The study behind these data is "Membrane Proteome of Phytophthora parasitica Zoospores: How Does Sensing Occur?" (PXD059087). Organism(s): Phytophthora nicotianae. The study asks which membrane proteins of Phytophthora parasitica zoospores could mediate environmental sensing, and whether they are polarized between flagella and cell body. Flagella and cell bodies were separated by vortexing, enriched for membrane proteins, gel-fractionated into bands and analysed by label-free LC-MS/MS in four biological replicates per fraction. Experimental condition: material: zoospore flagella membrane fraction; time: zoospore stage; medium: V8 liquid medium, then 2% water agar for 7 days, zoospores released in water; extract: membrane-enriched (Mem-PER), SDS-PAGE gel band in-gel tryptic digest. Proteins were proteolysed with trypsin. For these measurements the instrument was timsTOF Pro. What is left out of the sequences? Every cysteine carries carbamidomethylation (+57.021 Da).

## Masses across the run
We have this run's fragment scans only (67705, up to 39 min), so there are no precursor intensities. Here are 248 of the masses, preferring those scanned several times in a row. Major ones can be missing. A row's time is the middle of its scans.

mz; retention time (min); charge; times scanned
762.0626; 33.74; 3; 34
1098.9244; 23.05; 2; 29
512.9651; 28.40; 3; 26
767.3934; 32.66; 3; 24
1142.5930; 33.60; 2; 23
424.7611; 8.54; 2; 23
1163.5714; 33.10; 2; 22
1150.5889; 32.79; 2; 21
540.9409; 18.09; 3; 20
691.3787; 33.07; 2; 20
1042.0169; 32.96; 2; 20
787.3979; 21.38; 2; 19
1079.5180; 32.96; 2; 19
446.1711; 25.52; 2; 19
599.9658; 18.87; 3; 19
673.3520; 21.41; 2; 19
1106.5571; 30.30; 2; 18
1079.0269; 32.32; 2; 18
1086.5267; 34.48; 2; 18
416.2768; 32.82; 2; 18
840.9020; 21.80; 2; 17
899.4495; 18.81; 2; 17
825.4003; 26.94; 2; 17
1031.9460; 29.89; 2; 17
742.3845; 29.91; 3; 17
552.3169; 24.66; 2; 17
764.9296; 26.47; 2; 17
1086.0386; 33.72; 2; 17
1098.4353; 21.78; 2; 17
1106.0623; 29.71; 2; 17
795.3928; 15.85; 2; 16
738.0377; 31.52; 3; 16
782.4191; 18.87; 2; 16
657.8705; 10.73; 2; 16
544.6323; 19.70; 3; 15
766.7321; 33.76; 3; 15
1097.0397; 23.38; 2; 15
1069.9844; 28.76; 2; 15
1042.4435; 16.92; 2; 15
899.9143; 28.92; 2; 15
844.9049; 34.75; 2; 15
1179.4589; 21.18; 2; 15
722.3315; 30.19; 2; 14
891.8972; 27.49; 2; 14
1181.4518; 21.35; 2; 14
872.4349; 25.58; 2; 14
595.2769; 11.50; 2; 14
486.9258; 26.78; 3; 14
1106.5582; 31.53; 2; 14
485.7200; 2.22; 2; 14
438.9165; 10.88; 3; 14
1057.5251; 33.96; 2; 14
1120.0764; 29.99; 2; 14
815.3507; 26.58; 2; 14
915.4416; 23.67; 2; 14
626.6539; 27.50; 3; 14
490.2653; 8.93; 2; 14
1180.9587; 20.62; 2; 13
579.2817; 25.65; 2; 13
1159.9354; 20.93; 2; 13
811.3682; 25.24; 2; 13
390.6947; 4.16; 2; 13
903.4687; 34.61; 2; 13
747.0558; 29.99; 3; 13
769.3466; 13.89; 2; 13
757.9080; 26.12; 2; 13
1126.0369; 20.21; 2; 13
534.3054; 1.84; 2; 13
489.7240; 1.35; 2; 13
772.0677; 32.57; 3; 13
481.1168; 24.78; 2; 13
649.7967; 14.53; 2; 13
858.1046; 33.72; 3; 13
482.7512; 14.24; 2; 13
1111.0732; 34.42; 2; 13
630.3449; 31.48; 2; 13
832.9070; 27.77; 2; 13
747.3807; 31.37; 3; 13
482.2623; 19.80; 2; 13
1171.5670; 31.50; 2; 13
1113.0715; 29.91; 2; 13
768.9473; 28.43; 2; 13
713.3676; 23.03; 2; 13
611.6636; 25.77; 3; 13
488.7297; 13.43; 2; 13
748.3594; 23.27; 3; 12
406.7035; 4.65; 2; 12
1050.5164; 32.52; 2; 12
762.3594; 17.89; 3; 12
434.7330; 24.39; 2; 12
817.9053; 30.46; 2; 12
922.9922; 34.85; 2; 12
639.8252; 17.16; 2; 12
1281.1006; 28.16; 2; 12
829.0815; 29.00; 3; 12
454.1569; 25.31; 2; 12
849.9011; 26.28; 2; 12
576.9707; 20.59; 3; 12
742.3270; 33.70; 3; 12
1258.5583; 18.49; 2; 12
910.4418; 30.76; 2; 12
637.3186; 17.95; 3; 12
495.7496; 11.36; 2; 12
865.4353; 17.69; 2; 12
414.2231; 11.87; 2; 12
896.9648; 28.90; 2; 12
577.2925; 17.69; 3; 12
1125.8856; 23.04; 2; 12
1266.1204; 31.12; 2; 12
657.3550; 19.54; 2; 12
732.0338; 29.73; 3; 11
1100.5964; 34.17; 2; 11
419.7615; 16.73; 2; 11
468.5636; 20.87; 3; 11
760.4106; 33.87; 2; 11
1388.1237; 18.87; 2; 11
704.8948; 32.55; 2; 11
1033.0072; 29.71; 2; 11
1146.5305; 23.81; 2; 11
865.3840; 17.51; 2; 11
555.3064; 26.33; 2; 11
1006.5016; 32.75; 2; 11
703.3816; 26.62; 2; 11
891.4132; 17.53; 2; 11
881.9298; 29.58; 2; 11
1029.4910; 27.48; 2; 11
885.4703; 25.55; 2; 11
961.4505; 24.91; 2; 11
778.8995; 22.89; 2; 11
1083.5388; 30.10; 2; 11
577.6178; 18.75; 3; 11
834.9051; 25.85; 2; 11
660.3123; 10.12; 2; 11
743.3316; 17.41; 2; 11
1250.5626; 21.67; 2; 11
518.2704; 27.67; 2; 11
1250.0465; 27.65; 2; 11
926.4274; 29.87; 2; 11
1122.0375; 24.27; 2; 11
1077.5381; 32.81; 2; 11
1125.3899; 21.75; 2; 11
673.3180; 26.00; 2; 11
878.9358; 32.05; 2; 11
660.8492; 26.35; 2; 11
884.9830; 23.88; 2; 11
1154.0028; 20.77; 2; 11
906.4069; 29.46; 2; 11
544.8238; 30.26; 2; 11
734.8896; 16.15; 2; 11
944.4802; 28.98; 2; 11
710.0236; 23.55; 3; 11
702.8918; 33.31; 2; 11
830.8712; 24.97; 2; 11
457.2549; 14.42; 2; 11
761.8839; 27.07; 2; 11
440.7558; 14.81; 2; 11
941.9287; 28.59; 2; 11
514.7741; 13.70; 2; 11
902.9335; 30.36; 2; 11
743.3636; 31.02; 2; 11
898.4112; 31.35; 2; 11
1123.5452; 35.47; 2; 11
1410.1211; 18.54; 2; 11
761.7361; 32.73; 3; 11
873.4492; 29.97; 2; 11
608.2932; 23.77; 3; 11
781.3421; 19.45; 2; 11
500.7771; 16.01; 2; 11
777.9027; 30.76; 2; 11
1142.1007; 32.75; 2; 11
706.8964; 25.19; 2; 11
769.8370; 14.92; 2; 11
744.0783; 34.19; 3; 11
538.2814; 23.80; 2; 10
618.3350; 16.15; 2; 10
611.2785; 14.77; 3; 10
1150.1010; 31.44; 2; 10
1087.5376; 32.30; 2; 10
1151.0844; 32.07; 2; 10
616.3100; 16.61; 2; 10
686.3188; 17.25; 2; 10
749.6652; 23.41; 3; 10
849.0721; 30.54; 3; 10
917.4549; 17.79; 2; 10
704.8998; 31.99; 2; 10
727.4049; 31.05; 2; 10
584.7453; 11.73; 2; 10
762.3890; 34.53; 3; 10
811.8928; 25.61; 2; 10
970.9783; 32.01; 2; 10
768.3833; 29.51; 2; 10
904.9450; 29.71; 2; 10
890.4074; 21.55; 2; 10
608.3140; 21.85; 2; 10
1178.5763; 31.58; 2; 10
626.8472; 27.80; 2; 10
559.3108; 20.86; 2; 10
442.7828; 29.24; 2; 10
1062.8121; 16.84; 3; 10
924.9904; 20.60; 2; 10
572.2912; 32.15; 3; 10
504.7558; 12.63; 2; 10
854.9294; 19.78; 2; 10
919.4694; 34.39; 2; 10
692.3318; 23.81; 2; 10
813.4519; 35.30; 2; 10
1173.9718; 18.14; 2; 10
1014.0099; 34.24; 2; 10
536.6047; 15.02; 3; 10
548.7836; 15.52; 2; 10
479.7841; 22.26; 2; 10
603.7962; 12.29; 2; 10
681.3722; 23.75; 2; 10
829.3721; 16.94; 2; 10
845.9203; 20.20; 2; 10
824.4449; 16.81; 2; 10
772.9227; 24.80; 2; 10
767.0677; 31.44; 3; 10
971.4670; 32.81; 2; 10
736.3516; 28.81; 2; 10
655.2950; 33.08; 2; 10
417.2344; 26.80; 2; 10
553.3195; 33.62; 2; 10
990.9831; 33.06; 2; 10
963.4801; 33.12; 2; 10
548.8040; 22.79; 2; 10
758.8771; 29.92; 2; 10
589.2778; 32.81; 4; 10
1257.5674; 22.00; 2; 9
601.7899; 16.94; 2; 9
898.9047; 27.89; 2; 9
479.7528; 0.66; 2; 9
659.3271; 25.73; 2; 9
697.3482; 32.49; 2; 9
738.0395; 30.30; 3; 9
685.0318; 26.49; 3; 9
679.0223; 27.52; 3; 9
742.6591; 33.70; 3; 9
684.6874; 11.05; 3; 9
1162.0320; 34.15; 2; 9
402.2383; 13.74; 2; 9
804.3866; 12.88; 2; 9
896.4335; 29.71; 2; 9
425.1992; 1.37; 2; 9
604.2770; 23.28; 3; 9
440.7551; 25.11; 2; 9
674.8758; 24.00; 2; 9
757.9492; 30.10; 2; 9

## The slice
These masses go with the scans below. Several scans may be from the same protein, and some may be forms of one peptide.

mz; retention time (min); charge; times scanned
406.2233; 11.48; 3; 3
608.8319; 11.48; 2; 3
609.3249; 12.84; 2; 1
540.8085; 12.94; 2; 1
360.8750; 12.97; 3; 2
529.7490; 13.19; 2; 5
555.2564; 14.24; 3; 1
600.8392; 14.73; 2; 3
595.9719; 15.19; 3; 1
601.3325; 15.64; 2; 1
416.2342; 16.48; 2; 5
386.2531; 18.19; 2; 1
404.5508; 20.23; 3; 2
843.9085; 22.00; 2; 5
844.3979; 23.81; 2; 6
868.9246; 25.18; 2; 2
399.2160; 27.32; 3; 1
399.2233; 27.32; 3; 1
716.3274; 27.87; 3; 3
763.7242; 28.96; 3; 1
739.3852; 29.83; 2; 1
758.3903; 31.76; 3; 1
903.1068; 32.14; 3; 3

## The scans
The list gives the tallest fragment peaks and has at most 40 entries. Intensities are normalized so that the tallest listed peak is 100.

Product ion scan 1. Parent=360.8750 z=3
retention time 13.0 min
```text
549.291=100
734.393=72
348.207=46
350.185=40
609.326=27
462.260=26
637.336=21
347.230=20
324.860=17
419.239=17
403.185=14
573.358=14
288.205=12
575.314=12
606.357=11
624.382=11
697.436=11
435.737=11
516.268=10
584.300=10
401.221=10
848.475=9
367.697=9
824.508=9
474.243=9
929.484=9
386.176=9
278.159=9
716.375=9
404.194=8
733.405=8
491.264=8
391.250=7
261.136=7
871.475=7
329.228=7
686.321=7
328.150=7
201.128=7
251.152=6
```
Peak identities:
m/z 347.230: y3 +LSK
m/z 462.260: y4 +D
m/z 549.291: y5 +S
m/z 733.405: y7 +AI
m/z 435.737: y8++ +H
m/z 348.207: b3 +PLH
m/z 419.239: b4 +A
m/z 734.393: b7 +ISD
m/z 367.697: b7++
m/z 716.375: b7-H2O
m/z 391.250: a4
m/z 251.152: int(LH)
m/z 403.185: int(SDLS)
Assignment: PLHAISDLSK 0.99
From: H(+)-transporting two-sector ATPase (AM587_10013361, W2I7V0)

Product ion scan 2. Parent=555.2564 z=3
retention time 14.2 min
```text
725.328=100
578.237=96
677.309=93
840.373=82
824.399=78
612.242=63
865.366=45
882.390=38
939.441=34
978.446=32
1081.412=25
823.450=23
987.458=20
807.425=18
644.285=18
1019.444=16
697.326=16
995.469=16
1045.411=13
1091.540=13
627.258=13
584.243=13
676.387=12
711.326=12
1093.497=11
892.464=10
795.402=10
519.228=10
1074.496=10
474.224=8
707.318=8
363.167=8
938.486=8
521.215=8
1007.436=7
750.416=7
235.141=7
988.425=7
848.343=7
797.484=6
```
Peak identities:
m/z 521.215: y4
m/z 578.237: y5 +G
m/z 677.309: y6 +V
m/z 840.373: y7 +Y
m/z 939.441: y8 +V
m/z 612.242: b6
m/z 725.328: b7 +I
m/z 363.167: b7++
m/z 824.399: b8 +V
m/z 987.458: b9 +Y
m/z 711.326: y13-H2O++
m/z 707.318: b7-H2O
m/z 584.243: a6
Assignment: HSNSDAIVYVGCGER 0.90
From: H(+)-transporting two-sector ATPase (AM587_10013361, W2I7V0)

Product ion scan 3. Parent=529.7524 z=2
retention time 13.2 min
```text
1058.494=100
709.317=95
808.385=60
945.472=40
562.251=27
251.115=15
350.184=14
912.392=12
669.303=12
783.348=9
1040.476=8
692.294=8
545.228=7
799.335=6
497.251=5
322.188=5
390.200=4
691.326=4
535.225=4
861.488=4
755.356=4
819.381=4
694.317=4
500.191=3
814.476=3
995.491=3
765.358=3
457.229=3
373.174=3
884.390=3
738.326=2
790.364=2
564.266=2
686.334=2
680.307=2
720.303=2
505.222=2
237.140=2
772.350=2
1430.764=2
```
Peak identities:
m/z 390.200: y3 +NEK
m/z 505.222: y4 +D
m/z 562.251: y5 +G
m/z 709.317: y6 +F
m/z 808.385: y7 +V
m/z 251.115: b2 +[Acetyl]-AH
m/z 350.184: b3 +V
m/z 497.251: b4 +F
m/z 669.303: b6 +GD
m/z 783.348: b7 +N
m/z 912.392: b8 +E
m/z 373.174: y3-NH3
m/z 545.228: y5-NH3
m/z 692.294: y6-NH3
m/z 790.364: y7-H2O
m/z 322.188: a3
m/z 755.356: a7
m/z 884.390: a8
m/z 1058.494: prec
Assignment: [Acetyl]-AHVFGDNEK 0.99
From: H(+)-transporting two-sector ATPase (AM587_10013361, W2I7V0)

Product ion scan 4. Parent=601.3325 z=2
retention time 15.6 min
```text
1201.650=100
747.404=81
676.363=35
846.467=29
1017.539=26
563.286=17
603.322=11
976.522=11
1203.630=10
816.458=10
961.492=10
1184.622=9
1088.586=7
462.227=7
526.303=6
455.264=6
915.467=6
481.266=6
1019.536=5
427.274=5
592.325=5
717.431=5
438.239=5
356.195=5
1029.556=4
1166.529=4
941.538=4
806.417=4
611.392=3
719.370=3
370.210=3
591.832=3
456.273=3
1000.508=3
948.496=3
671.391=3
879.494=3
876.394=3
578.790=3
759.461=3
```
Peak identities:
m/z 462.227: y4
m/z 563.286: y5 +T
m/z 676.363: y6 +L
m/z 747.404: y7 +A
m/z 846.467: y8 +V
m/z 1017.539: y10 +GN
m/z 1088.586: y11 +A
m/z 356.195: b4
m/z 455.264: b5 +V
m/z 526.303: b6 +A
m/z 1000.508: y10-NH3
m/z 438.239: b5-NH3
m/z 592.325: prec-H2O++
Assignment: LAGNVALTTGQ[Deamidated]R 0.95
From: H(+)-transporting two-sector ATPase (AM587_10013361, W2I7V0)

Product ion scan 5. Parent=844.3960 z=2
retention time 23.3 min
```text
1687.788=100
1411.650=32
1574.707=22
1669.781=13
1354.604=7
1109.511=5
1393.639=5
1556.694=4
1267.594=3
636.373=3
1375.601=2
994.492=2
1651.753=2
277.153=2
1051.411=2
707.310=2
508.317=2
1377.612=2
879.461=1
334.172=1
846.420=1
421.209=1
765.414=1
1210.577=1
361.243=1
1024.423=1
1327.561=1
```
Peak identities:
m/z 361.243: y3 +TLK
m/z 508.317: y4 +F
m/z 636.373: y5 +Q
m/z 765.414: y6 +E
m/z 879.461: y7 +N
m/z 994.492: y8 +N[Deamidated]
m/z 1109.511: y9 +D
m/z 1210.577: y10 +T
m/z 1267.594: y11 +G
m/z 1354.604: y12 +S
m/z 1411.650: y13 +G
m/z 1574.707: y14 +Y
m/z 277.153: b2 +IY
m/z 334.172: b3 +G
m/z 421.209: b4 +S
m/z 1327.561: b12
m/z 1393.639: y13-H2O
m/z 1556.694: y14-H2O
m/z 1687.788: prec
Assignment: IYGSGTDN[Deamidated]NEQFTLK 0.95
From: H(+)-transporting two-sector ATPase (AM587_10013361, W2I7V0)

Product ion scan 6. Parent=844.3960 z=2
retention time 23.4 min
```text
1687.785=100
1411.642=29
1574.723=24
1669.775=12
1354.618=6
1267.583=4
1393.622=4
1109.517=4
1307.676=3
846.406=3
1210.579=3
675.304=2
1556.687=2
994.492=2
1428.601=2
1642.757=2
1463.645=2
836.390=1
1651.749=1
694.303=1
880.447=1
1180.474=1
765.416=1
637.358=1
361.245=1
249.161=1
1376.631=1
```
Peak identities:
m/z 361.245: y3 +TLK
m/z 637.358: y5 +Q[Deamidated]F
m/z 880.447: y7 +NE
m/z 994.492: y8 +N
m/z 1109.517: y9 +D
m/z 1210.579: y10 +T
m/z 1267.583: y11 +G
m/z 1354.618: y12 +S
m/z 1411.642: y13 +G
m/z 1574.723: y14 +Y
m/z 694.303: b7
m/z 1180.474: b11
m/z 1428.601: b13 +FT
m/z 1393.622: y13-H2O
m/z 1556.687: y14-H2O
m/z 249.161: a2
m/z 1687.785: prec
Assignment: IYGSGTDNNEQ[Deamidated]FTLK 0.50; or IYGSGTDNN[Deamidated]EQFTLK 0.45
From: H(+)-transporting two-sector ATPase (AM587_10013361, W2I7V0)

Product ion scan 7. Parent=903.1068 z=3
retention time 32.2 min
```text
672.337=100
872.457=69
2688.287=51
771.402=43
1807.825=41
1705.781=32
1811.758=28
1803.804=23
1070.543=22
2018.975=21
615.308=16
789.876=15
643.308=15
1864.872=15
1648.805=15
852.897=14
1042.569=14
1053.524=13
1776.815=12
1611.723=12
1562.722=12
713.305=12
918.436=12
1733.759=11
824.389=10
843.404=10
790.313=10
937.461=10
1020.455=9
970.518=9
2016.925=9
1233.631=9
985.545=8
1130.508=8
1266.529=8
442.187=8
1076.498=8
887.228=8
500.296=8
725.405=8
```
Peak identities:
m/z 615.308: y5
m/z 672.337: y6 +G
m/z 771.402: y7 +V
m/z 872.457: y8 +T
m/z 985.545: y9 +L
m/z 1042.569: y10 +G
m/z 1864.872: y17
m/z 643.308: b6
m/z 843.404: b8 +SI
m/z 1070.543: b10 +QV
m/z 1233.631: b11 +Y
m/z 713.305: b7-NH3
m/z 1053.524: b10-NH3
m/z 1705.781: b16-NH3
m/z 2018.975: b19-NH3
Assignment: LENTNASIQVYEDTSGLTVGDPVER 0.90
From: H(+)-transporting two-sector ATPase (AM587_10013361, W2I7V0)

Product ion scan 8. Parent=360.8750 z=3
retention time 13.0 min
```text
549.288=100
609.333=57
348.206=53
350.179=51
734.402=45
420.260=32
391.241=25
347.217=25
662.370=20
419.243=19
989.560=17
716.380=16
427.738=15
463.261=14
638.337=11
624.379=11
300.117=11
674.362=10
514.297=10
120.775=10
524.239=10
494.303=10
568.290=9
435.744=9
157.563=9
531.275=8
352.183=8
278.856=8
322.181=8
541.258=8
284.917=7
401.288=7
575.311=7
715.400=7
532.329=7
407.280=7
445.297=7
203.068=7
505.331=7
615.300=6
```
Same precursor as scan 1 and at about the same time. The peaks in common include scan 1's b3, b4, b7, y5 and y8++.
Peak identities:
m/z 549.288: y5
m/z 662.370: y6 +I
m/z 435.744: y8++ +HA
m/z 348.206: b3 +PLH
m/z 419.243: b4 +A
m/z 532.329: b5 +I
m/z 734.402: b7 +SD
m/z 531.275: y5-H2O
m/z 715.400: y7-H2O
m/z 716.380: b7-H2O
Assignment: PLHAISDLSK 0.80
From: H(+)-transporting two-sector ATPase (AM587_10013361, W2I7V0), if the peptide is right

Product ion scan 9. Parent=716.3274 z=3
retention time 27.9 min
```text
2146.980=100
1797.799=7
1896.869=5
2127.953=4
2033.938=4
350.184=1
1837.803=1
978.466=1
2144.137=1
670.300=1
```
Against scan 3, this peptide measures about 1088.47 Da heavier. Shared peaks include scan 3's b3. Moved by the same mass: that scan's y6 to 1797.799 (y15 here), y7 to 1896.869 (y16 here).
Peak identities:
m/z 978.466: y8
m/z 1797.799: y15
m/z 1896.869: y16 +V
m/z 2033.938: y17 +H
m/z 350.184: b3 +[Acetyl]-AHV
m/z 1837.803: b16
m/z 2146.980: prec
Assignment: [Acetyl]-AHVFGDNEKESDFGYVYK 0.90
From: H(+)-transporting two-sector ATPase (AM587_10013361, W2I7V0)

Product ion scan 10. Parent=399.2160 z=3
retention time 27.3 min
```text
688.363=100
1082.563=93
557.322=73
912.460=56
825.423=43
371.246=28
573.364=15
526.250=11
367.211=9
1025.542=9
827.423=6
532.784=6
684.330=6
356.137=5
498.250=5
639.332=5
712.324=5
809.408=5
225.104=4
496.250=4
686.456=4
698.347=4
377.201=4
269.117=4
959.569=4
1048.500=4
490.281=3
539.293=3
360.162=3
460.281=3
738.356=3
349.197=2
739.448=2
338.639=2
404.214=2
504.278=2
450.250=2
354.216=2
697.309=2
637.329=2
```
Peak identities:
m/z 371.246: y3 +PVR
m/z 557.322: y4 +W
m/z 688.363: y5 +M
m/z 912.460: y7 +SH
m/z 1025.542: y8 +L
m/z 1082.563: y9 +G
m/z 639.332: b6
m/z 825.423: b7 +W
m/z 354.216: y3-NH3
m/z 532.784: y9-H2O++
m/z 490.281: b5-H2O
Assignment: LGLSHMWPVR 0.90
From: H(+)-transporting two-sector ATPase (AM587_10013361, W2I7V0)

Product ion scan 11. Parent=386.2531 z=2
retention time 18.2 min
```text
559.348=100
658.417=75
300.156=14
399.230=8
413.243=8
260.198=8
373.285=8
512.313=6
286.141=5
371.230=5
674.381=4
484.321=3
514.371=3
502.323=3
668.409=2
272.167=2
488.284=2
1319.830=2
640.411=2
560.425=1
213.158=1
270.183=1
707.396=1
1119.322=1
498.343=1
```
Peak identities:
m/z 260.198: y2 +IK
m/z 373.285: y3 +I
m/z 502.323: y4 +E
m/z 559.348: y5 +G
m/z 658.417: y6 +V
m/z 213.158: b2 +LV
m/z 270.183: b3 +G
m/z 399.230: b4 +E
m/z 512.313: b5 +I
m/z 484.321: y4-H2O
m/z 640.411: y6-H2O
m/z 371.230: a4
m/z 286.141: int(VGE)
m/z 300.156: int(GEI)
m/z 413.243: int(GEII)
Assignment: LVGEIIK 0.90
From: H(+)-transporting two-sector ATPase (AM587_10013361, W2I7V0)

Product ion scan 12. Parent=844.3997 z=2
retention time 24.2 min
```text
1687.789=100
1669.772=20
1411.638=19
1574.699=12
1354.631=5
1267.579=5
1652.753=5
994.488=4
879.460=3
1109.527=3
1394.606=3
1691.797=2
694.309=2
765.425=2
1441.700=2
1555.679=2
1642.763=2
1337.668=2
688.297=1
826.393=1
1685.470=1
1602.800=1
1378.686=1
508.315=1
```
The same precursor as scan 5. The peaks in common include that scan's y6, y7, y8, y9, y11, y12, y13 and y14.
Peak identities:
m/z 508.315: y4
m/z 765.425: y6 +EQ
m/z 879.460: y7 +N
m/z 994.488: y8 +N[Deamidated]
m/z 1109.527: y9 +D
m/z 1267.579: y11 +GT
m/z 1354.631: y12 +S
m/z 1411.638: y13 +G
m/z 1574.699: y14 +Y
m/z 694.309: b7
m/z 1394.606: y13-NH3
m/z 1687.789: prec
Assignment: IYGSGTDN[Deamidated]NEQFTLK 0.90; or IYGSGTDNN[Deamidated]EQFTLK 0.05
From: H(+)-transporting two-sector ATPase (AM587_10013361, W2I7V0)

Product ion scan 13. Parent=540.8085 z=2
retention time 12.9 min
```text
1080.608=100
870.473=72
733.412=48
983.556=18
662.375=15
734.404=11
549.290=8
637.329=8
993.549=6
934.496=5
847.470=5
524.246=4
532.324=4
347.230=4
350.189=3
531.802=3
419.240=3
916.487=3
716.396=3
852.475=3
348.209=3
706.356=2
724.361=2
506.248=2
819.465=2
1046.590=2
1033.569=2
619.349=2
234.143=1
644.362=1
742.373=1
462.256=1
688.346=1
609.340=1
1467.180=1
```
Same neutral mass as scan 1, in a different charge state and at about the same time. Recurring here: scan 1's b3, b4, y3, y4, y5 and y7.
Peak identities:
m/z 234.143: y2 +SK
m/z 347.230: y3 +L
m/z 462.256: y4 +D
m/z 549.290: y5 +S
m/z 662.375: y6 +I
m/z 733.412: y7 +A
m/z 870.473: y8 +H
m/z 983.556: y9 +L
m/z 348.209: b3 +PLH
m/z 419.240: b4 +A
m/z 532.324: b5 +I
m/z 619.349: b6 +S
m/z 847.470: b8 +DL
m/z 934.496: b9 +S
m/z 644.362: y6-H2O
m/z 716.396: y7-NH3
m/z 916.487: b9-H2O
m/z 531.802: prec-H2O++
m/z 1080.608: prec
Assignment: PLHAISDLSK 0.99
From: H(+)-transporting two-sector ATPase (AM587_10013361, W2I7V0)

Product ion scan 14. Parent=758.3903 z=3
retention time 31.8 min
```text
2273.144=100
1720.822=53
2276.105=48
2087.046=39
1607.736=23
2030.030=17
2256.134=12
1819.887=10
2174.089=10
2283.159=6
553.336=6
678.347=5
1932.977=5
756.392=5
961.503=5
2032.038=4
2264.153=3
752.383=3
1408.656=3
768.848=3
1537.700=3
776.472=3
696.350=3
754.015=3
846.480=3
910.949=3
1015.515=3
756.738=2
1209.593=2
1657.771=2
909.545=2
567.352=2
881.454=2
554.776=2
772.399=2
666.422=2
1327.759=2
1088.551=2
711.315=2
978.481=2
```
Peak identities:
m/z 881.454: y7
m/z 768.848: y13++
m/z 1607.736: y14 +A
m/z 1720.822: y15 +I
m/z 1819.887: y16 +V
m/z 1932.977: y17 +L
m/z 2030.030: y18 +P
m/z 1015.515: y18++
m/z 2087.046: y19 +G
m/z 696.350: y19+++
m/z 2174.089: y20 +S
m/z 553.336: b6
m/z 666.422: b7 +I
m/z 752.383: prec-H2O+++
m/z 2273.144: prec
Assignment: VSGPLVIAENM[Oxidation]HGAAMYELVR 0.85; or VSGPLVIAENMHGAAM[Oxidation]YELVR 0.05
From: H(+)-transporting two-sector ATPase (AM587_10013361, W2I7V0)

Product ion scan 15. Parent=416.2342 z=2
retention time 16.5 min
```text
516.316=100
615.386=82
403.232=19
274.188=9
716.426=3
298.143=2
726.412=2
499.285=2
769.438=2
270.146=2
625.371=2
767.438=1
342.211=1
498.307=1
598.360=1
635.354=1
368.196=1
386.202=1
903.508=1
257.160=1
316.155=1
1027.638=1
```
Peak identities:
m/z 274.188: y2 +VR
m/z 403.232: y3 +E
m/z 516.316: y4 +L
m/z 615.386: y5 +V
m/z 716.426: y6 +T
m/z 316.155: b3 +DTV
m/z 257.160: y2-NH3
m/z 386.202: y3-NH3
m/z 498.307: y4-H2O
m/z 499.285: y4-NH3
m/z 598.360: y5-NH3
m/z 298.143: b3-H2O
Assignment: DTVLEVR 0.99
From: H(+)-transporting two-sector ATPase (AM587_10013361, W2I7V0)

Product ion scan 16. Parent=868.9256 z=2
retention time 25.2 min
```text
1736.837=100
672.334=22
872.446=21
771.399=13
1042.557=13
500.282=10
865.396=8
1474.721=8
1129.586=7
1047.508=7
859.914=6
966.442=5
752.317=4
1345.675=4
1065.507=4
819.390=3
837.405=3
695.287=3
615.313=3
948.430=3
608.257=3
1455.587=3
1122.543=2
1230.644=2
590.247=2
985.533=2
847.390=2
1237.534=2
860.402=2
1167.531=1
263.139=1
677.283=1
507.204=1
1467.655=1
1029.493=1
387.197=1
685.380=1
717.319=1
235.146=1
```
Against scan 7, this peptide measures about 970.46 Da lighter. Shared peaks include scan 7's y5, y6, y7, y8, y9 and y10.
Peak identities:
m/z 500.282: y4
m/z 615.313: y5 +D
m/z 672.334: y6 +G
m/z 771.399: y7 +V
m/z 872.446: y8 +T
m/z 985.533: y9 +L
m/z 1042.557: y10 +G
m/z 1129.586: y11 +S
m/z 1230.644: y12 +T
m/z 1345.675: y13 +D
m/z 1474.721: y14 +E
m/z 819.390: y15++ +Y
m/z 263.139: b2 +VY
m/z 507.204: b4 +ED
m/z 608.257: b5 +T
m/z 695.287: b6 +S
m/z 752.317: b7 +G
m/z 865.396: b8 +L
m/z 966.442: b9 +T
m/z 1065.507: b10 +V
m/z 1122.543: b11 +G
m/z 590.247: b5-H2O
m/z 677.283: b6-H2O
m/z 847.390: b8-H2O
m/z 948.430: b9-H2O
m/z 1047.508: b10-H2O
m/z 235.146: a2
m/z 837.405: a8
m/z 859.914: prec-H2O++
m/z 860.402: prec-NH3++
m/z 1736.837: prec
Assignment: VYEDTSGLTVGDPVER 0.99
From: H(+)-transporting two-sector ATPase (AM587_10013361, W2I7V0)

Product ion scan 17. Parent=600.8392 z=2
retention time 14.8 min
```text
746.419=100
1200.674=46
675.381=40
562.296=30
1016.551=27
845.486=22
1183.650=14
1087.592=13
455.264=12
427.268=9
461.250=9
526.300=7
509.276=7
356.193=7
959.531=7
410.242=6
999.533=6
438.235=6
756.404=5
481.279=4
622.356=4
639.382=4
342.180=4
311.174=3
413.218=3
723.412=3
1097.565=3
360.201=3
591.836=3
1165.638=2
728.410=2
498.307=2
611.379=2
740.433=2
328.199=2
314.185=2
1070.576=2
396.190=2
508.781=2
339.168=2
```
Relative to scan 4, the neutral mass is about 0.99 Da lighter. The peaks in common include that scan's b4, b5 and b6. Shifted by that mass: that scan's y4 to 461.250, y5 to 562.296, y6 to 675.381, y7 to 746.419, y8 to 845.486.
Peak identities:
m/z 360.201: y3 +GQR
m/z 461.250: y4 +T
m/z 562.296: y5 +T
m/z 675.381: y6 +L
m/z 746.419: y7 +A
m/z 845.486: y8 +V
m/z 959.531: y9 +N
m/z 1016.551: y10 +G
m/z 508.781: y10++
m/z 1087.592: y11 +A
m/z 356.193: b4
m/z 455.264: b5 +V
m/z 526.300: b6 +A
m/z 639.382: b7 +L
m/z 740.433: b8 +T
m/z 728.410: y7-H2O
m/z 999.533: y10-NH3
m/z 339.168: b4-NH3
m/z 438.235: b5-NH3
m/z 509.276: b6-NH3
m/z 622.356: b7-NH3
m/z 723.412: b8-NH3
m/z 328.199: a4
m/z 427.268: a5
m/z 498.307: a6
m/z 591.836: prec-H2O++
m/z 1200.674: prec
m/z 342.180: int(AGNV)
Assignment: LAGNVALTTGQR 0.99
From: H(+)-transporting two-sector ATPase (AM587_10013361, W2I7V0)

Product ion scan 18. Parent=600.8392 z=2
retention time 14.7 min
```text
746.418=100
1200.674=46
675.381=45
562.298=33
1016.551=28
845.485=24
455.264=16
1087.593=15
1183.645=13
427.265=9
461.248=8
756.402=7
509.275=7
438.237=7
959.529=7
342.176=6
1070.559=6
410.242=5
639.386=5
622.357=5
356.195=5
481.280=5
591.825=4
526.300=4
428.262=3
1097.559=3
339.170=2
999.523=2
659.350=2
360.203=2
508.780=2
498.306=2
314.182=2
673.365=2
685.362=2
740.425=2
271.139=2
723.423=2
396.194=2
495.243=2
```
The same precursor as scan 17 and at about the same time. Shared peaks include scan 17's y5, y6, y7, y8, y9, y10, y10++ and y11.
Peak identities:
m/z 360.203: y3 +GQR
m/z 461.248: y4 +T
m/z 562.298: y5 +T
m/z 675.381: y6 +L
m/z 746.418: y7 +A
m/z 845.485: y8 +V
m/z 959.529: y9 +N
m/z 1016.551: y10 +G
m/z 508.780: y10++
m/z 1087.593: y11 +A
m/z 356.195: b4
m/z 455.264: b5 +V
m/z 526.300: b6 +A
m/z 639.386: b7 +L
m/z 740.425: b8 +T
m/z 999.523: y10-NH3
m/z 1070.559: y11-NH3
m/z 339.170: b4-NH3
m/z 438.237: b5-NH3
m/z 509.275: b6-NH3
m/z 622.357: b7-NH3
m/z 427.265: a5
m/z 498.306: a6
m/z 1200.674: prec
m/z 271.139: int(GNV)
m/z 342.176: int(AGNV)
Assignment: LAGNVALTTGQR 0.99
From: H(+)-transporting two-sector ATPase (AM587_10013361, W2I7V0)

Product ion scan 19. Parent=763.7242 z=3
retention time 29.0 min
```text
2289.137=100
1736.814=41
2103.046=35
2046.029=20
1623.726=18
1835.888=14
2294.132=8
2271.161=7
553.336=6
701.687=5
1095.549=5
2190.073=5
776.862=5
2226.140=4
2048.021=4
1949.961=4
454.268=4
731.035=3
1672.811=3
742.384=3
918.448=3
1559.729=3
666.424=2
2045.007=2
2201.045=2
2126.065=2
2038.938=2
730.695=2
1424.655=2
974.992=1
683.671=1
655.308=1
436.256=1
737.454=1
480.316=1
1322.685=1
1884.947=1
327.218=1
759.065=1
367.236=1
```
Compared with scan 14, this peptide measures about 16.00 Da heavier. Recurring here: that scan's b6 and b7. Shifted by that mass, divided by the ion's charge: that scan's y13++ to 776.862, y14 to 1623.726, y15 to 1736.814, y16 to 1835.888, y18 to 2046.029.
Peak identities:
m/z 655.308: y11++
m/z 776.862: y13++ +EN
m/z 1623.726: y14 +A
m/z 1736.814: y15 +I
m/z 1835.888: y16 +V
m/z 918.448: y16++
m/z 974.992: y17++ +L
m/z 2046.029: y18 +P
m/z 2103.046: y19 +G
m/z 701.687: y19+++
m/z 2190.073: y20 +S
m/z 1095.549: y20++
m/z 730.695: y20+++
m/z 454.268: b5
m/z 553.336: b6 +V
m/z 666.424: b7 +I
m/z 737.454: b8 +A
m/z 1559.729: y14-CH4SO
m/z 1672.811: y15-CH4SO
m/z 436.256: b5-H2O
m/z 742.384: prec-CH4SO+++
m/z 2289.137: prec
m/z 367.236: int(GPLV)
m/z 731.035: y20+++ isotope
Assignment: VSGPLVIAENM[Oxidation]HGAAM[Oxidation]YELVR 0.90
From: H(+)-transporting two-sector ATPase (AM587_10013361, W2I7V0)

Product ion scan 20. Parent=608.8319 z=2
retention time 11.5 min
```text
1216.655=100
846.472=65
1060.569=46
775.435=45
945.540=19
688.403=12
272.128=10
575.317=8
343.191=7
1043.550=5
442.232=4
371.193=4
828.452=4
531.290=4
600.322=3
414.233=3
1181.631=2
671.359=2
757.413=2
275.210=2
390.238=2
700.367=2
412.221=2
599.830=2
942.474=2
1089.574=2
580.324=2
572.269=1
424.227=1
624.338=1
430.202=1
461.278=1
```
Peak identities:
m/z 275.210: y2 +KK
m/z 390.238: y3 +D
m/z 461.278: y4 +A
m/z 575.317: y5 +N
m/z 688.403: y6 +L
m/z 775.435: y7 +S
m/z 846.472: y8 +A
m/z 945.540: y9 +V
m/z 1060.569: y10 +D
m/z 580.324: y11++ +V
m/z 272.128: b3 +GVD
m/z 371.193: b4 +V
m/z 442.232: b5 +A
m/z 1043.550: y10-NH3
m/z 624.338: b7-H2O
m/z 599.830: prec-H2O++
m/z 600.322: prec-NH3++
m/z 1216.655: prec
Assignment: GVDVASLNADKK 0.99
From: H(+)-transporting two-sector ATPase (AM587_10013361, W2I7V0)

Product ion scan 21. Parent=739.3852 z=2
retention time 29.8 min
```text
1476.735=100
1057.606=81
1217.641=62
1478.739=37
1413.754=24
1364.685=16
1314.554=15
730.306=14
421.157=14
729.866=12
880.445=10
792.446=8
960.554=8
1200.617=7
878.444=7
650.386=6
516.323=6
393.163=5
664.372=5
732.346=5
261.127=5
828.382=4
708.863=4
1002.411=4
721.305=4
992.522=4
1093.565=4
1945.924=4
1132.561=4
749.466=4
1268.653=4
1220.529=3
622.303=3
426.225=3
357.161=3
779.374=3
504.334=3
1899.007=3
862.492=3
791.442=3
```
Peak identities:
m/z 650.386: y6
m/z 749.466: y7 +V
m/z 960.554: y9 +PN
m/z 1057.606: y10 +P
m/z 1217.641: y11 +C
m/z 1364.685: y12 +M[Oxidation]
m/z 261.127: b2 +IM[Oxidation]
m/z 421.157: b3 +C
m/z 828.382: b7
m/z 1200.617: y11-NH3
m/z 357.161: b3-CH4SO
m/z 393.163: a3
Assignment: IM[Oxidation]CPPNVFGTVVK 0.99
From: H(+)-transporting two-sector ATPase (AM587_10013361, W2I7V0)

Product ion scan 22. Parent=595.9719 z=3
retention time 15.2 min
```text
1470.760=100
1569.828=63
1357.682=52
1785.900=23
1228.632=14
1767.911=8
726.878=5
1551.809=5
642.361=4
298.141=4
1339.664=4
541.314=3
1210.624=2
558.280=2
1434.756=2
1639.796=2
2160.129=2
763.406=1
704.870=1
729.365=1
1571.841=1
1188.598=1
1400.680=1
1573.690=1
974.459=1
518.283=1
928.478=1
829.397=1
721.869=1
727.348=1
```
Against scan 15, the neutral mass is about 954.44 Da heavier. Moved by the same mass: scan 15's y2 to 1228.632 (y11 here), y3 to 1357.682 (y12 here), y4 to 1470.760 (y13 here), y5 to 1569.828 (y14 here).
Peak identities:
m/z 541.314: y5
m/z 642.361: y6 +T
m/z 1228.632: y11
m/z 1357.682: y12 +E
m/z 1470.760: y13 +L
m/z 1569.828: y14 +V
m/z 558.280: b5
m/z 928.478: b8 +VRD
m/z 1639.796: b15
m/z 1210.624: y11-H2O
m/z 1339.664: y12-H2O
m/z 726.878: y13-H2O++
m/z 1551.809: y14-H2O
m/z 298.141: b3-H2O
m/z 1785.900: prec
Assignment: DTVLEVRDDTTGVTHK 0.99
From: H(+)-transporting two-sector ATPase (AM587_10013361, W2I7V0)

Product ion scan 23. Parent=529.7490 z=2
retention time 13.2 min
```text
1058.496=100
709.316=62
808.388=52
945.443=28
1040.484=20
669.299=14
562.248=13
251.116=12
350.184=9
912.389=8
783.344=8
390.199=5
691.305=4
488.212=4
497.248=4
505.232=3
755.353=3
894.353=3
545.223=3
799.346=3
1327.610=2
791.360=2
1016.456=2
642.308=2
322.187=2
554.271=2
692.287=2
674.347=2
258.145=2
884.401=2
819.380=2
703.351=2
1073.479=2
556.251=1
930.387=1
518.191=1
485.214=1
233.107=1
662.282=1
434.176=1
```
Same precursor as scan 3 and at about the same time. The peaks in common include scan 3's b6, b7, b8, y3, y4, y5, y6 and y7.
Peak identities:
m/z 390.199: y3 +NEK
m/z 505.232: y4 +D
m/z 562.248: y5 +G
m/z 709.316: y6 +F
m/z 808.388: y7 +V
m/z 945.443: y8 +H
m/z 251.116: b2 +[Acetyl]-AH
m/z 350.184: b3 +V
m/z 497.248: b4 +F
m/z 554.271: b5 +G
m/z 669.299: b6 +D
m/z 783.344: b7 +N
m/z 912.389: b8 +E
m/z 258.145: y2-H2O
m/z 545.223: y5-NH3
m/z 691.305: y6-H2O
m/z 692.287: y6-NH3
m/z 791.360: y7-NH3
m/z 233.107: b2-H2O
m/z 322.187: a3
m/z 755.353: a7
m/z 1058.496: prec
Assignment: [Acetyl]-AHVFGDNEK 0.99
From: H(+)-transporting two-sector ATPase (AM587_10013361, W2I7V0)

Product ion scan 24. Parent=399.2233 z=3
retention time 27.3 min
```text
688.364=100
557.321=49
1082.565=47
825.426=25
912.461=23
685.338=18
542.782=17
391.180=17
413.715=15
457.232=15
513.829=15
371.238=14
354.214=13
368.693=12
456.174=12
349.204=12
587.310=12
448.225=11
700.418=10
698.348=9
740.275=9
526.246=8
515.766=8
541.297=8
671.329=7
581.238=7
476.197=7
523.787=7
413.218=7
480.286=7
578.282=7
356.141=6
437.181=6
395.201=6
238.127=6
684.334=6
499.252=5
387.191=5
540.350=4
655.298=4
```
Same precursor as scan 10 and at about the same time. Recurring here: scan 10's y3, y4, y5, y7 and y9.
Peak identities:
m/z 371.238: y3 +PVR
m/z 557.321: y4 +W
m/z 688.364: y5 +M
m/z 825.426: y6 +H
m/z 413.218: y6++
m/z 912.461: y7 +S
m/z 1082.565: y9 +GL
m/z 354.214: y3-NH3
m/z 671.329: y5-NH3
m/z 448.225: y7-NH3++
m/z 356.141: int(SHM)
Assignment: LGLSHMWPVR 0.99
From: H(+)-transporting two-sector ATPase (AM587_10013361, W2I7V0)

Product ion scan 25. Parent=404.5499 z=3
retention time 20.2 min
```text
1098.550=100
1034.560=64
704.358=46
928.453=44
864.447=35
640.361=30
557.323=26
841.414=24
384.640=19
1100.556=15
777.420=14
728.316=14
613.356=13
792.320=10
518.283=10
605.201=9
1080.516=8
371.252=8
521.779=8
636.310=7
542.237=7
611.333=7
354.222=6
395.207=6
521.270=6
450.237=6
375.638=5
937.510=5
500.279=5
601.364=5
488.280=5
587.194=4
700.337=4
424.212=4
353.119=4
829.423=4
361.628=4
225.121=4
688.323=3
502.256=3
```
Against scan 24, the neutral mass is about 15.98 Da heavier. The peaks in common include that scan's y4. Shifted by that mass: scan 24's y5 to 704.358, y7 to 928.453, y9 to 1098.550.
Peak identities:
m/z 557.323: y4
m/z 704.358: y5 +M[Oxidation]
m/z 928.453: y7 +SH
m/z 521.270: y8++ +L
m/z 1098.550: y9 +G
m/z 841.414: b7
m/z 354.222: y3-NH3
m/z 640.361: y5-CH4SO
m/z 777.420: y6-CH4SO
m/z 864.447: y7-CH4SO
m/z 1034.560: y9-CH4SO
m/z 395.207: int(GLSH)
Assignment: LGLSHM[Oxidation]WPVR 0.98
From: H(+)-transporting two-sector ATPase (AM587_10013361, W2I7V0)

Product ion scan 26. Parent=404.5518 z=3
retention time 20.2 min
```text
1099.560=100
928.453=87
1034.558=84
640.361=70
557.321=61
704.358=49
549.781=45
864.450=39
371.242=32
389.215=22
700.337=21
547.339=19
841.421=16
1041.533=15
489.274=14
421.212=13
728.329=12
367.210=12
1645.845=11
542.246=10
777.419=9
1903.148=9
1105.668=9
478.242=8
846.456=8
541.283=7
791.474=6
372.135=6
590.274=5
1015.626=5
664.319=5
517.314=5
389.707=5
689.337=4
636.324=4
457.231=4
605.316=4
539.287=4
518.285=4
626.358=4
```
The same precursor as scan 25 and at about the same time. The peaks in common include that scan's y4, y5 and y7.
Peak identities:
m/z 371.242: y3 +PVR
m/z 557.321: y4 +W
m/z 704.358: y5 +M[Oxidation]
m/z 841.421: y6 +H
m/z 928.453: y7 +S
m/z 1041.533: y8 +L
m/z 549.781: y9++ +G
m/z 421.212: b7++
m/z 640.361: y5-CH4SO
m/z 777.419: y6-CH4SO
m/z 864.450: y7-CH4SO
m/z 1034.558: y9-CH4SO
m/z 372.135: int(SHM[Oxidation])
Assignment: LGLSHM[Oxidation]WPVR 0.99
From: H(+)-transporting two-sector ATPase (AM587_10013361, W2I7V0)

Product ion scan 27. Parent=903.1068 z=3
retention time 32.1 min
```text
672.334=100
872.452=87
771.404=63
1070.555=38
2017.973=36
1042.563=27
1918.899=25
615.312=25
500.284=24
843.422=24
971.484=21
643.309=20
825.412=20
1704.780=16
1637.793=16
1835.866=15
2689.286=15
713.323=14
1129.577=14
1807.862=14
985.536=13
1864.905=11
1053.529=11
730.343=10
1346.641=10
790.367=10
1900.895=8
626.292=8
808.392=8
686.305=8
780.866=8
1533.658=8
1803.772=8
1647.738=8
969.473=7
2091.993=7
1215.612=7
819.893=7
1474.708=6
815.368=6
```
Same precursor as scan 7 and at about the same time. The peaks in common include scan 7's b10, y5, y6, y7, y8, y9, y10 and y17.
Peak identities:
m/z 500.284: y4
m/z 615.312: y5 +D
m/z 672.334: y6 +G
m/z 771.404: y7 +V
m/z 872.452: y8 +T
m/z 985.536: y9 +L
m/z 1042.563: y10 +G
m/z 1129.577: y11 +S
m/z 1474.708: y14 +EDT
m/z 1637.793: y15 +Y
m/z 1864.905: y17 +QV
m/z 643.309: b6
m/z 730.343: b7 +S
m/z 843.422: b8 +I
m/z 971.484: b9 +Q
m/z 1070.555: b10 +V
m/z 1835.866: b17
m/z 713.323: b7-NH3
m/z 825.412: b8-H2O
m/z 1053.529: b10-NH3
m/z 1215.612: b11-H2O
m/z 1647.738: b15-H2O
m/z 1704.780: b16-H2O
m/z 1918.899: b18-H2O
m/z 2017.973: b19-H2O
Assignment: LENTNASIQVYEDTSGLTVGDPVER 0.99
From: H(+)-transporting two-sector ATPase (AM587_10013361, W2I7V0)

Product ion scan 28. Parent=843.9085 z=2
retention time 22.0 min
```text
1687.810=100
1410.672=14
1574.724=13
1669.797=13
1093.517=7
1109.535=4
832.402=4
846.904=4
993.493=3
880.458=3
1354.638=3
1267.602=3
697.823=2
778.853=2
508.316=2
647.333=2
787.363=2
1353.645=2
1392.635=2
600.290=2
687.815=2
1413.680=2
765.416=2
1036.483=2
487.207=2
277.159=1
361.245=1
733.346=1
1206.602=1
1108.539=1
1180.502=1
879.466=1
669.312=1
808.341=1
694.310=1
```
Relative to scan 5, this peptide measures about 0.97 Da lighter. Shared peaks include that scan's b2, y3, y4, y6 and y7. Moved by the same mass: that scan's y9 to 1108.539, y12 to 1353.645, y13 to 1410.672.
Peak identities:
m/z 361.245: y3 +TLK
m/z 508.316: y4 +F
m/z 765.416: y6 +EQ
m/z 879.466: y7 +N
m/z 993.493: y8 +N
m/z 1108.539: y9 +D
m/z 1353.645: y12 +SGT
m/z 1410.672: y13 +G
m/z 787.363: y14++ +Y
m/z 277.159: b2 +IY
m/z 694.310: b7
m/z 808.341: b8 +N
m/z 1392.635: y13-H2O
m/z 778.853: y14-NH3++
m/z 1354.638: y12 isotope
Assignment: IYGSGTDNNEQFTLK 0.99
From: H(+)-transporting two-sector ATPase (AM587_10013361, W2I7V0)

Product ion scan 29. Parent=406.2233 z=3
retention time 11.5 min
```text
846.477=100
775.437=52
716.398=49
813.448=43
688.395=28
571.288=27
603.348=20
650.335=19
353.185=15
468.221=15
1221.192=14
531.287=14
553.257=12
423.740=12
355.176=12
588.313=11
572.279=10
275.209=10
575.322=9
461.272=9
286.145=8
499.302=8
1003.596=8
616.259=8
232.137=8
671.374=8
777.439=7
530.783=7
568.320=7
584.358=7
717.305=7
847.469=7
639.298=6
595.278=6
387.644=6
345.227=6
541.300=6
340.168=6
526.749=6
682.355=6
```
The same neutral mass as scan 20, at another charge and at about the same time. The peaks in common include that scan's y2, y4, y5, y6, y7 and y8.
Peak identities:
m/z 275.209: y2 +KK
m/z 461.272: y4 +AD
m/z 575.322: y5 +N
m/z 688.395: y6 +L
m/z 775.437: y7 +S
m/z 846.477: y8 +A
m/z 423.740: y8++
m/z 530.783: y10++ +DV
m/z 671.374: y6-NH3
m/z 353.185: b4-H2O
Assignment: GVDVASLNADKK 0.99
From: H(+)-transporting two-sector ATPase (AM587_10013361, W2I7V0)

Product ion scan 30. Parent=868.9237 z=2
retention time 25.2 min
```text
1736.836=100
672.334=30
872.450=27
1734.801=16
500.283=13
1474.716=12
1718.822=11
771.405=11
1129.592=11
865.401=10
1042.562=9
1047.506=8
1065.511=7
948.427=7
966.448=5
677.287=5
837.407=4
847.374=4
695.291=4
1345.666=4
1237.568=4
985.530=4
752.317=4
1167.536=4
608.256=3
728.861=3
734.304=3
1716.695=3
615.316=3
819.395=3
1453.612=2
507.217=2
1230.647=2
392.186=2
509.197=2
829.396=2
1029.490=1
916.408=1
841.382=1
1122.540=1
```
The same precursor as scan 16 and at about the same time. Recurring here: that scan's y8, y9, y10, y11, y12, y13, y14 and y15++.
Peak identities:
m/z 500.283: y4
m/z 615.316: y5 +D
m/z 672.334: y6 +G
m/z 771.405: y7 +V
m/z 872.450: y8 +T
m/z 985.530: y9 +L
m/z 1042.562: y10 +G
m/z 1129.592: y11 +S
m/z 1230.647: y12 +T
m/z 1345.666: y13 +D
m/z 1474.716: y14 +E
m/z 819.395: y15++ +Y
m/z 392.186: b3 +VYE
m/z 507.217: b4 +D
m/z 608.256: b5 +T
m/z 695.291: b6 +S
m/z 752.317: b7 +G
m/z 865.401: b8 +L
m/z 966.448: b9 +T
m/z 1065.511: b10 +V
m/z 1122.540: b11 +G
m/z 1237.568: b12 +D
m/z 728.861: y14-H2O++
m/z 677.287: b6-H2O
m/z 734.304: b7-H2O
m/z 847.374: b8-H2O
m/z 948.427: b9-H2O
m/z 1047.506: b10-H2O
m/z 837.407: a8
m/z 1736.836: prec
Assignment: VYEDTSGLTVGDPVER 0.99
From: H(+)-transporting two-sector ATPase (AM587_10013361, W2I7V0)

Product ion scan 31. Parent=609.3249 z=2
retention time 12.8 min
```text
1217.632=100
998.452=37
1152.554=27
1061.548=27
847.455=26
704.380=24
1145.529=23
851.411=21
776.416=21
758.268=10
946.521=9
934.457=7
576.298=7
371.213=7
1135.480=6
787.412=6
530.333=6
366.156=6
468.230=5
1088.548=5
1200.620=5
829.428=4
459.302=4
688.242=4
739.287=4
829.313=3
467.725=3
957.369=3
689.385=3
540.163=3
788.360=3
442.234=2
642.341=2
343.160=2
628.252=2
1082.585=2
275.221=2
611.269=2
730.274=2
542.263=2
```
Peak identities:
m/z 576.298: y5
m/z 689.385: y6 +L
m/z 776.416: y7 +S
m/z 847.455: y8 +A
m/z 946.521: y9 +V
m/z 1061.548: y10 +D
m/z 442.234: b5
m/z 642.341: b7 +SL
m/z 1217.632: prec
Assignment: GVDVASLN[Deamidated]ADKK 0.40
From: H(+)-transporting two-sector ATPase (AM587_10013361, W2I7V0), if the peptide is right

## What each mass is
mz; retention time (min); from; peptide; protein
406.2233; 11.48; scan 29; GVDVASLNADKK; H(+)-transporting two-sector ATPase (W2I7V0)
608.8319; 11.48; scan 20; GVDVASLNADKK; H(+)-transporting two-sector ATPase (W2I7V0)
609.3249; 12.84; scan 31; GVDVASLN[Deamidated]ADKK (only a guess); H(+)-transporting two-sector ATPase (W2I7V0), if the peptide is right
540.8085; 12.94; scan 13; PLHAISDLSK; H(+)-transporting two-sector ATPase (W2I7V0)
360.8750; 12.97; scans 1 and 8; PLHAISDLSK; H(+)-transporting two-sector ATPase (W2I7V0)
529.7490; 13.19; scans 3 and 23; [Acetyl]-AHVFGDNEK; H(+)-transporting two-sector ATPase (W2I7V0)
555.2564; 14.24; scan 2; HSNSDAIVYVGCGER; H(+)-transporting two-sector ATPase (W2I7V0)
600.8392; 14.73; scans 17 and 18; LAGNVALTTGQR; H(+)-transporting two-sector ATPase (W2I7V0)
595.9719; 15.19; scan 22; DTVLEVRDDTTGVTHK; H(+)-transporting two-sector ATPase (W2I7V0)
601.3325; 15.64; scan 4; LAGNVALTTGQ[Deamidated]R; H(+)-transporting two-sector ATPase (W2I7V0)
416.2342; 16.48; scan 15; DTVLEVR; H(+)-transporting two-sector ATPase (W2I7V0)
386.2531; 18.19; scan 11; LVGEIIK; H(+)-transporting two-sector ATPase (W2I7V0)
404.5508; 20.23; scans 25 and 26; LGLSHM[Oxidation]WPVR; H(+)-transporting two-sector ATPase (W2I7V0)
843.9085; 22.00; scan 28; IYGSGTDNNEQFTLK; H(+)-transporting two-sector ATPase (W2I7V0)
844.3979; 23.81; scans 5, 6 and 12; IYGSGTDN[Deamidated]NEQFTLK; H(+)-transporting two-sector ATPase (W2I7V0)
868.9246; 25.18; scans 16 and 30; VYEDTSGLTVGDPVER; H(+)-transporting two-sector ATPase (W2I7V0)
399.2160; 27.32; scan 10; LGLSHMWPVR; H(+)-transporting two-sector ATPase (W2I7V0)
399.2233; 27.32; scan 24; LGLSHMWPVR; H(+)-transporting two-sector ATPase (W2I7V0)
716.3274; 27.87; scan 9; [Acetyl]-AHVFGDNEKESDFGYVYK; H(+)-transporting two-sector ATPase (W2I7V0)
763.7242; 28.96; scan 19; VSGPLVIAENM[Oxidation]HGAAM[Oxidation]YELVR; H(+)-transporting two-sector ATPase (W2I7V0)
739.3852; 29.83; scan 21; IM[Oxidation]CPPNVFGTVVK; H(+)-transporting two-sector ATPase (W2I7V0)
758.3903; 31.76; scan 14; VSGPLVIAENM[Oxidation]HGAAMYELVR (site uncertain); H(+)-transporting two-sector ATPase (W2I7V0)
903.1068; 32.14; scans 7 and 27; LENTNASIQVYEDTSGLTVGDPVER; H(+)-transporting two-sector ATPase (W2I7V0)

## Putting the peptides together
- Scans 1, 2, 3, 4, 5, 6, 7, 9, 10, 11, 12, 13, 14, 15, 16, 17, 18, 19, 20, 21, 22, 23, 24, 25, 26, 27, 28, 29 and 30: 15 peptides of H(+)-transporting two-sector ATPase (AM587_10013361, W2I7V0). These scans cover residues 2-40, 46-77, 101-110, 117-128, 162-215, 224-235 and 269-283 of its 618 residues. Scans 8 and 31 may belong here too.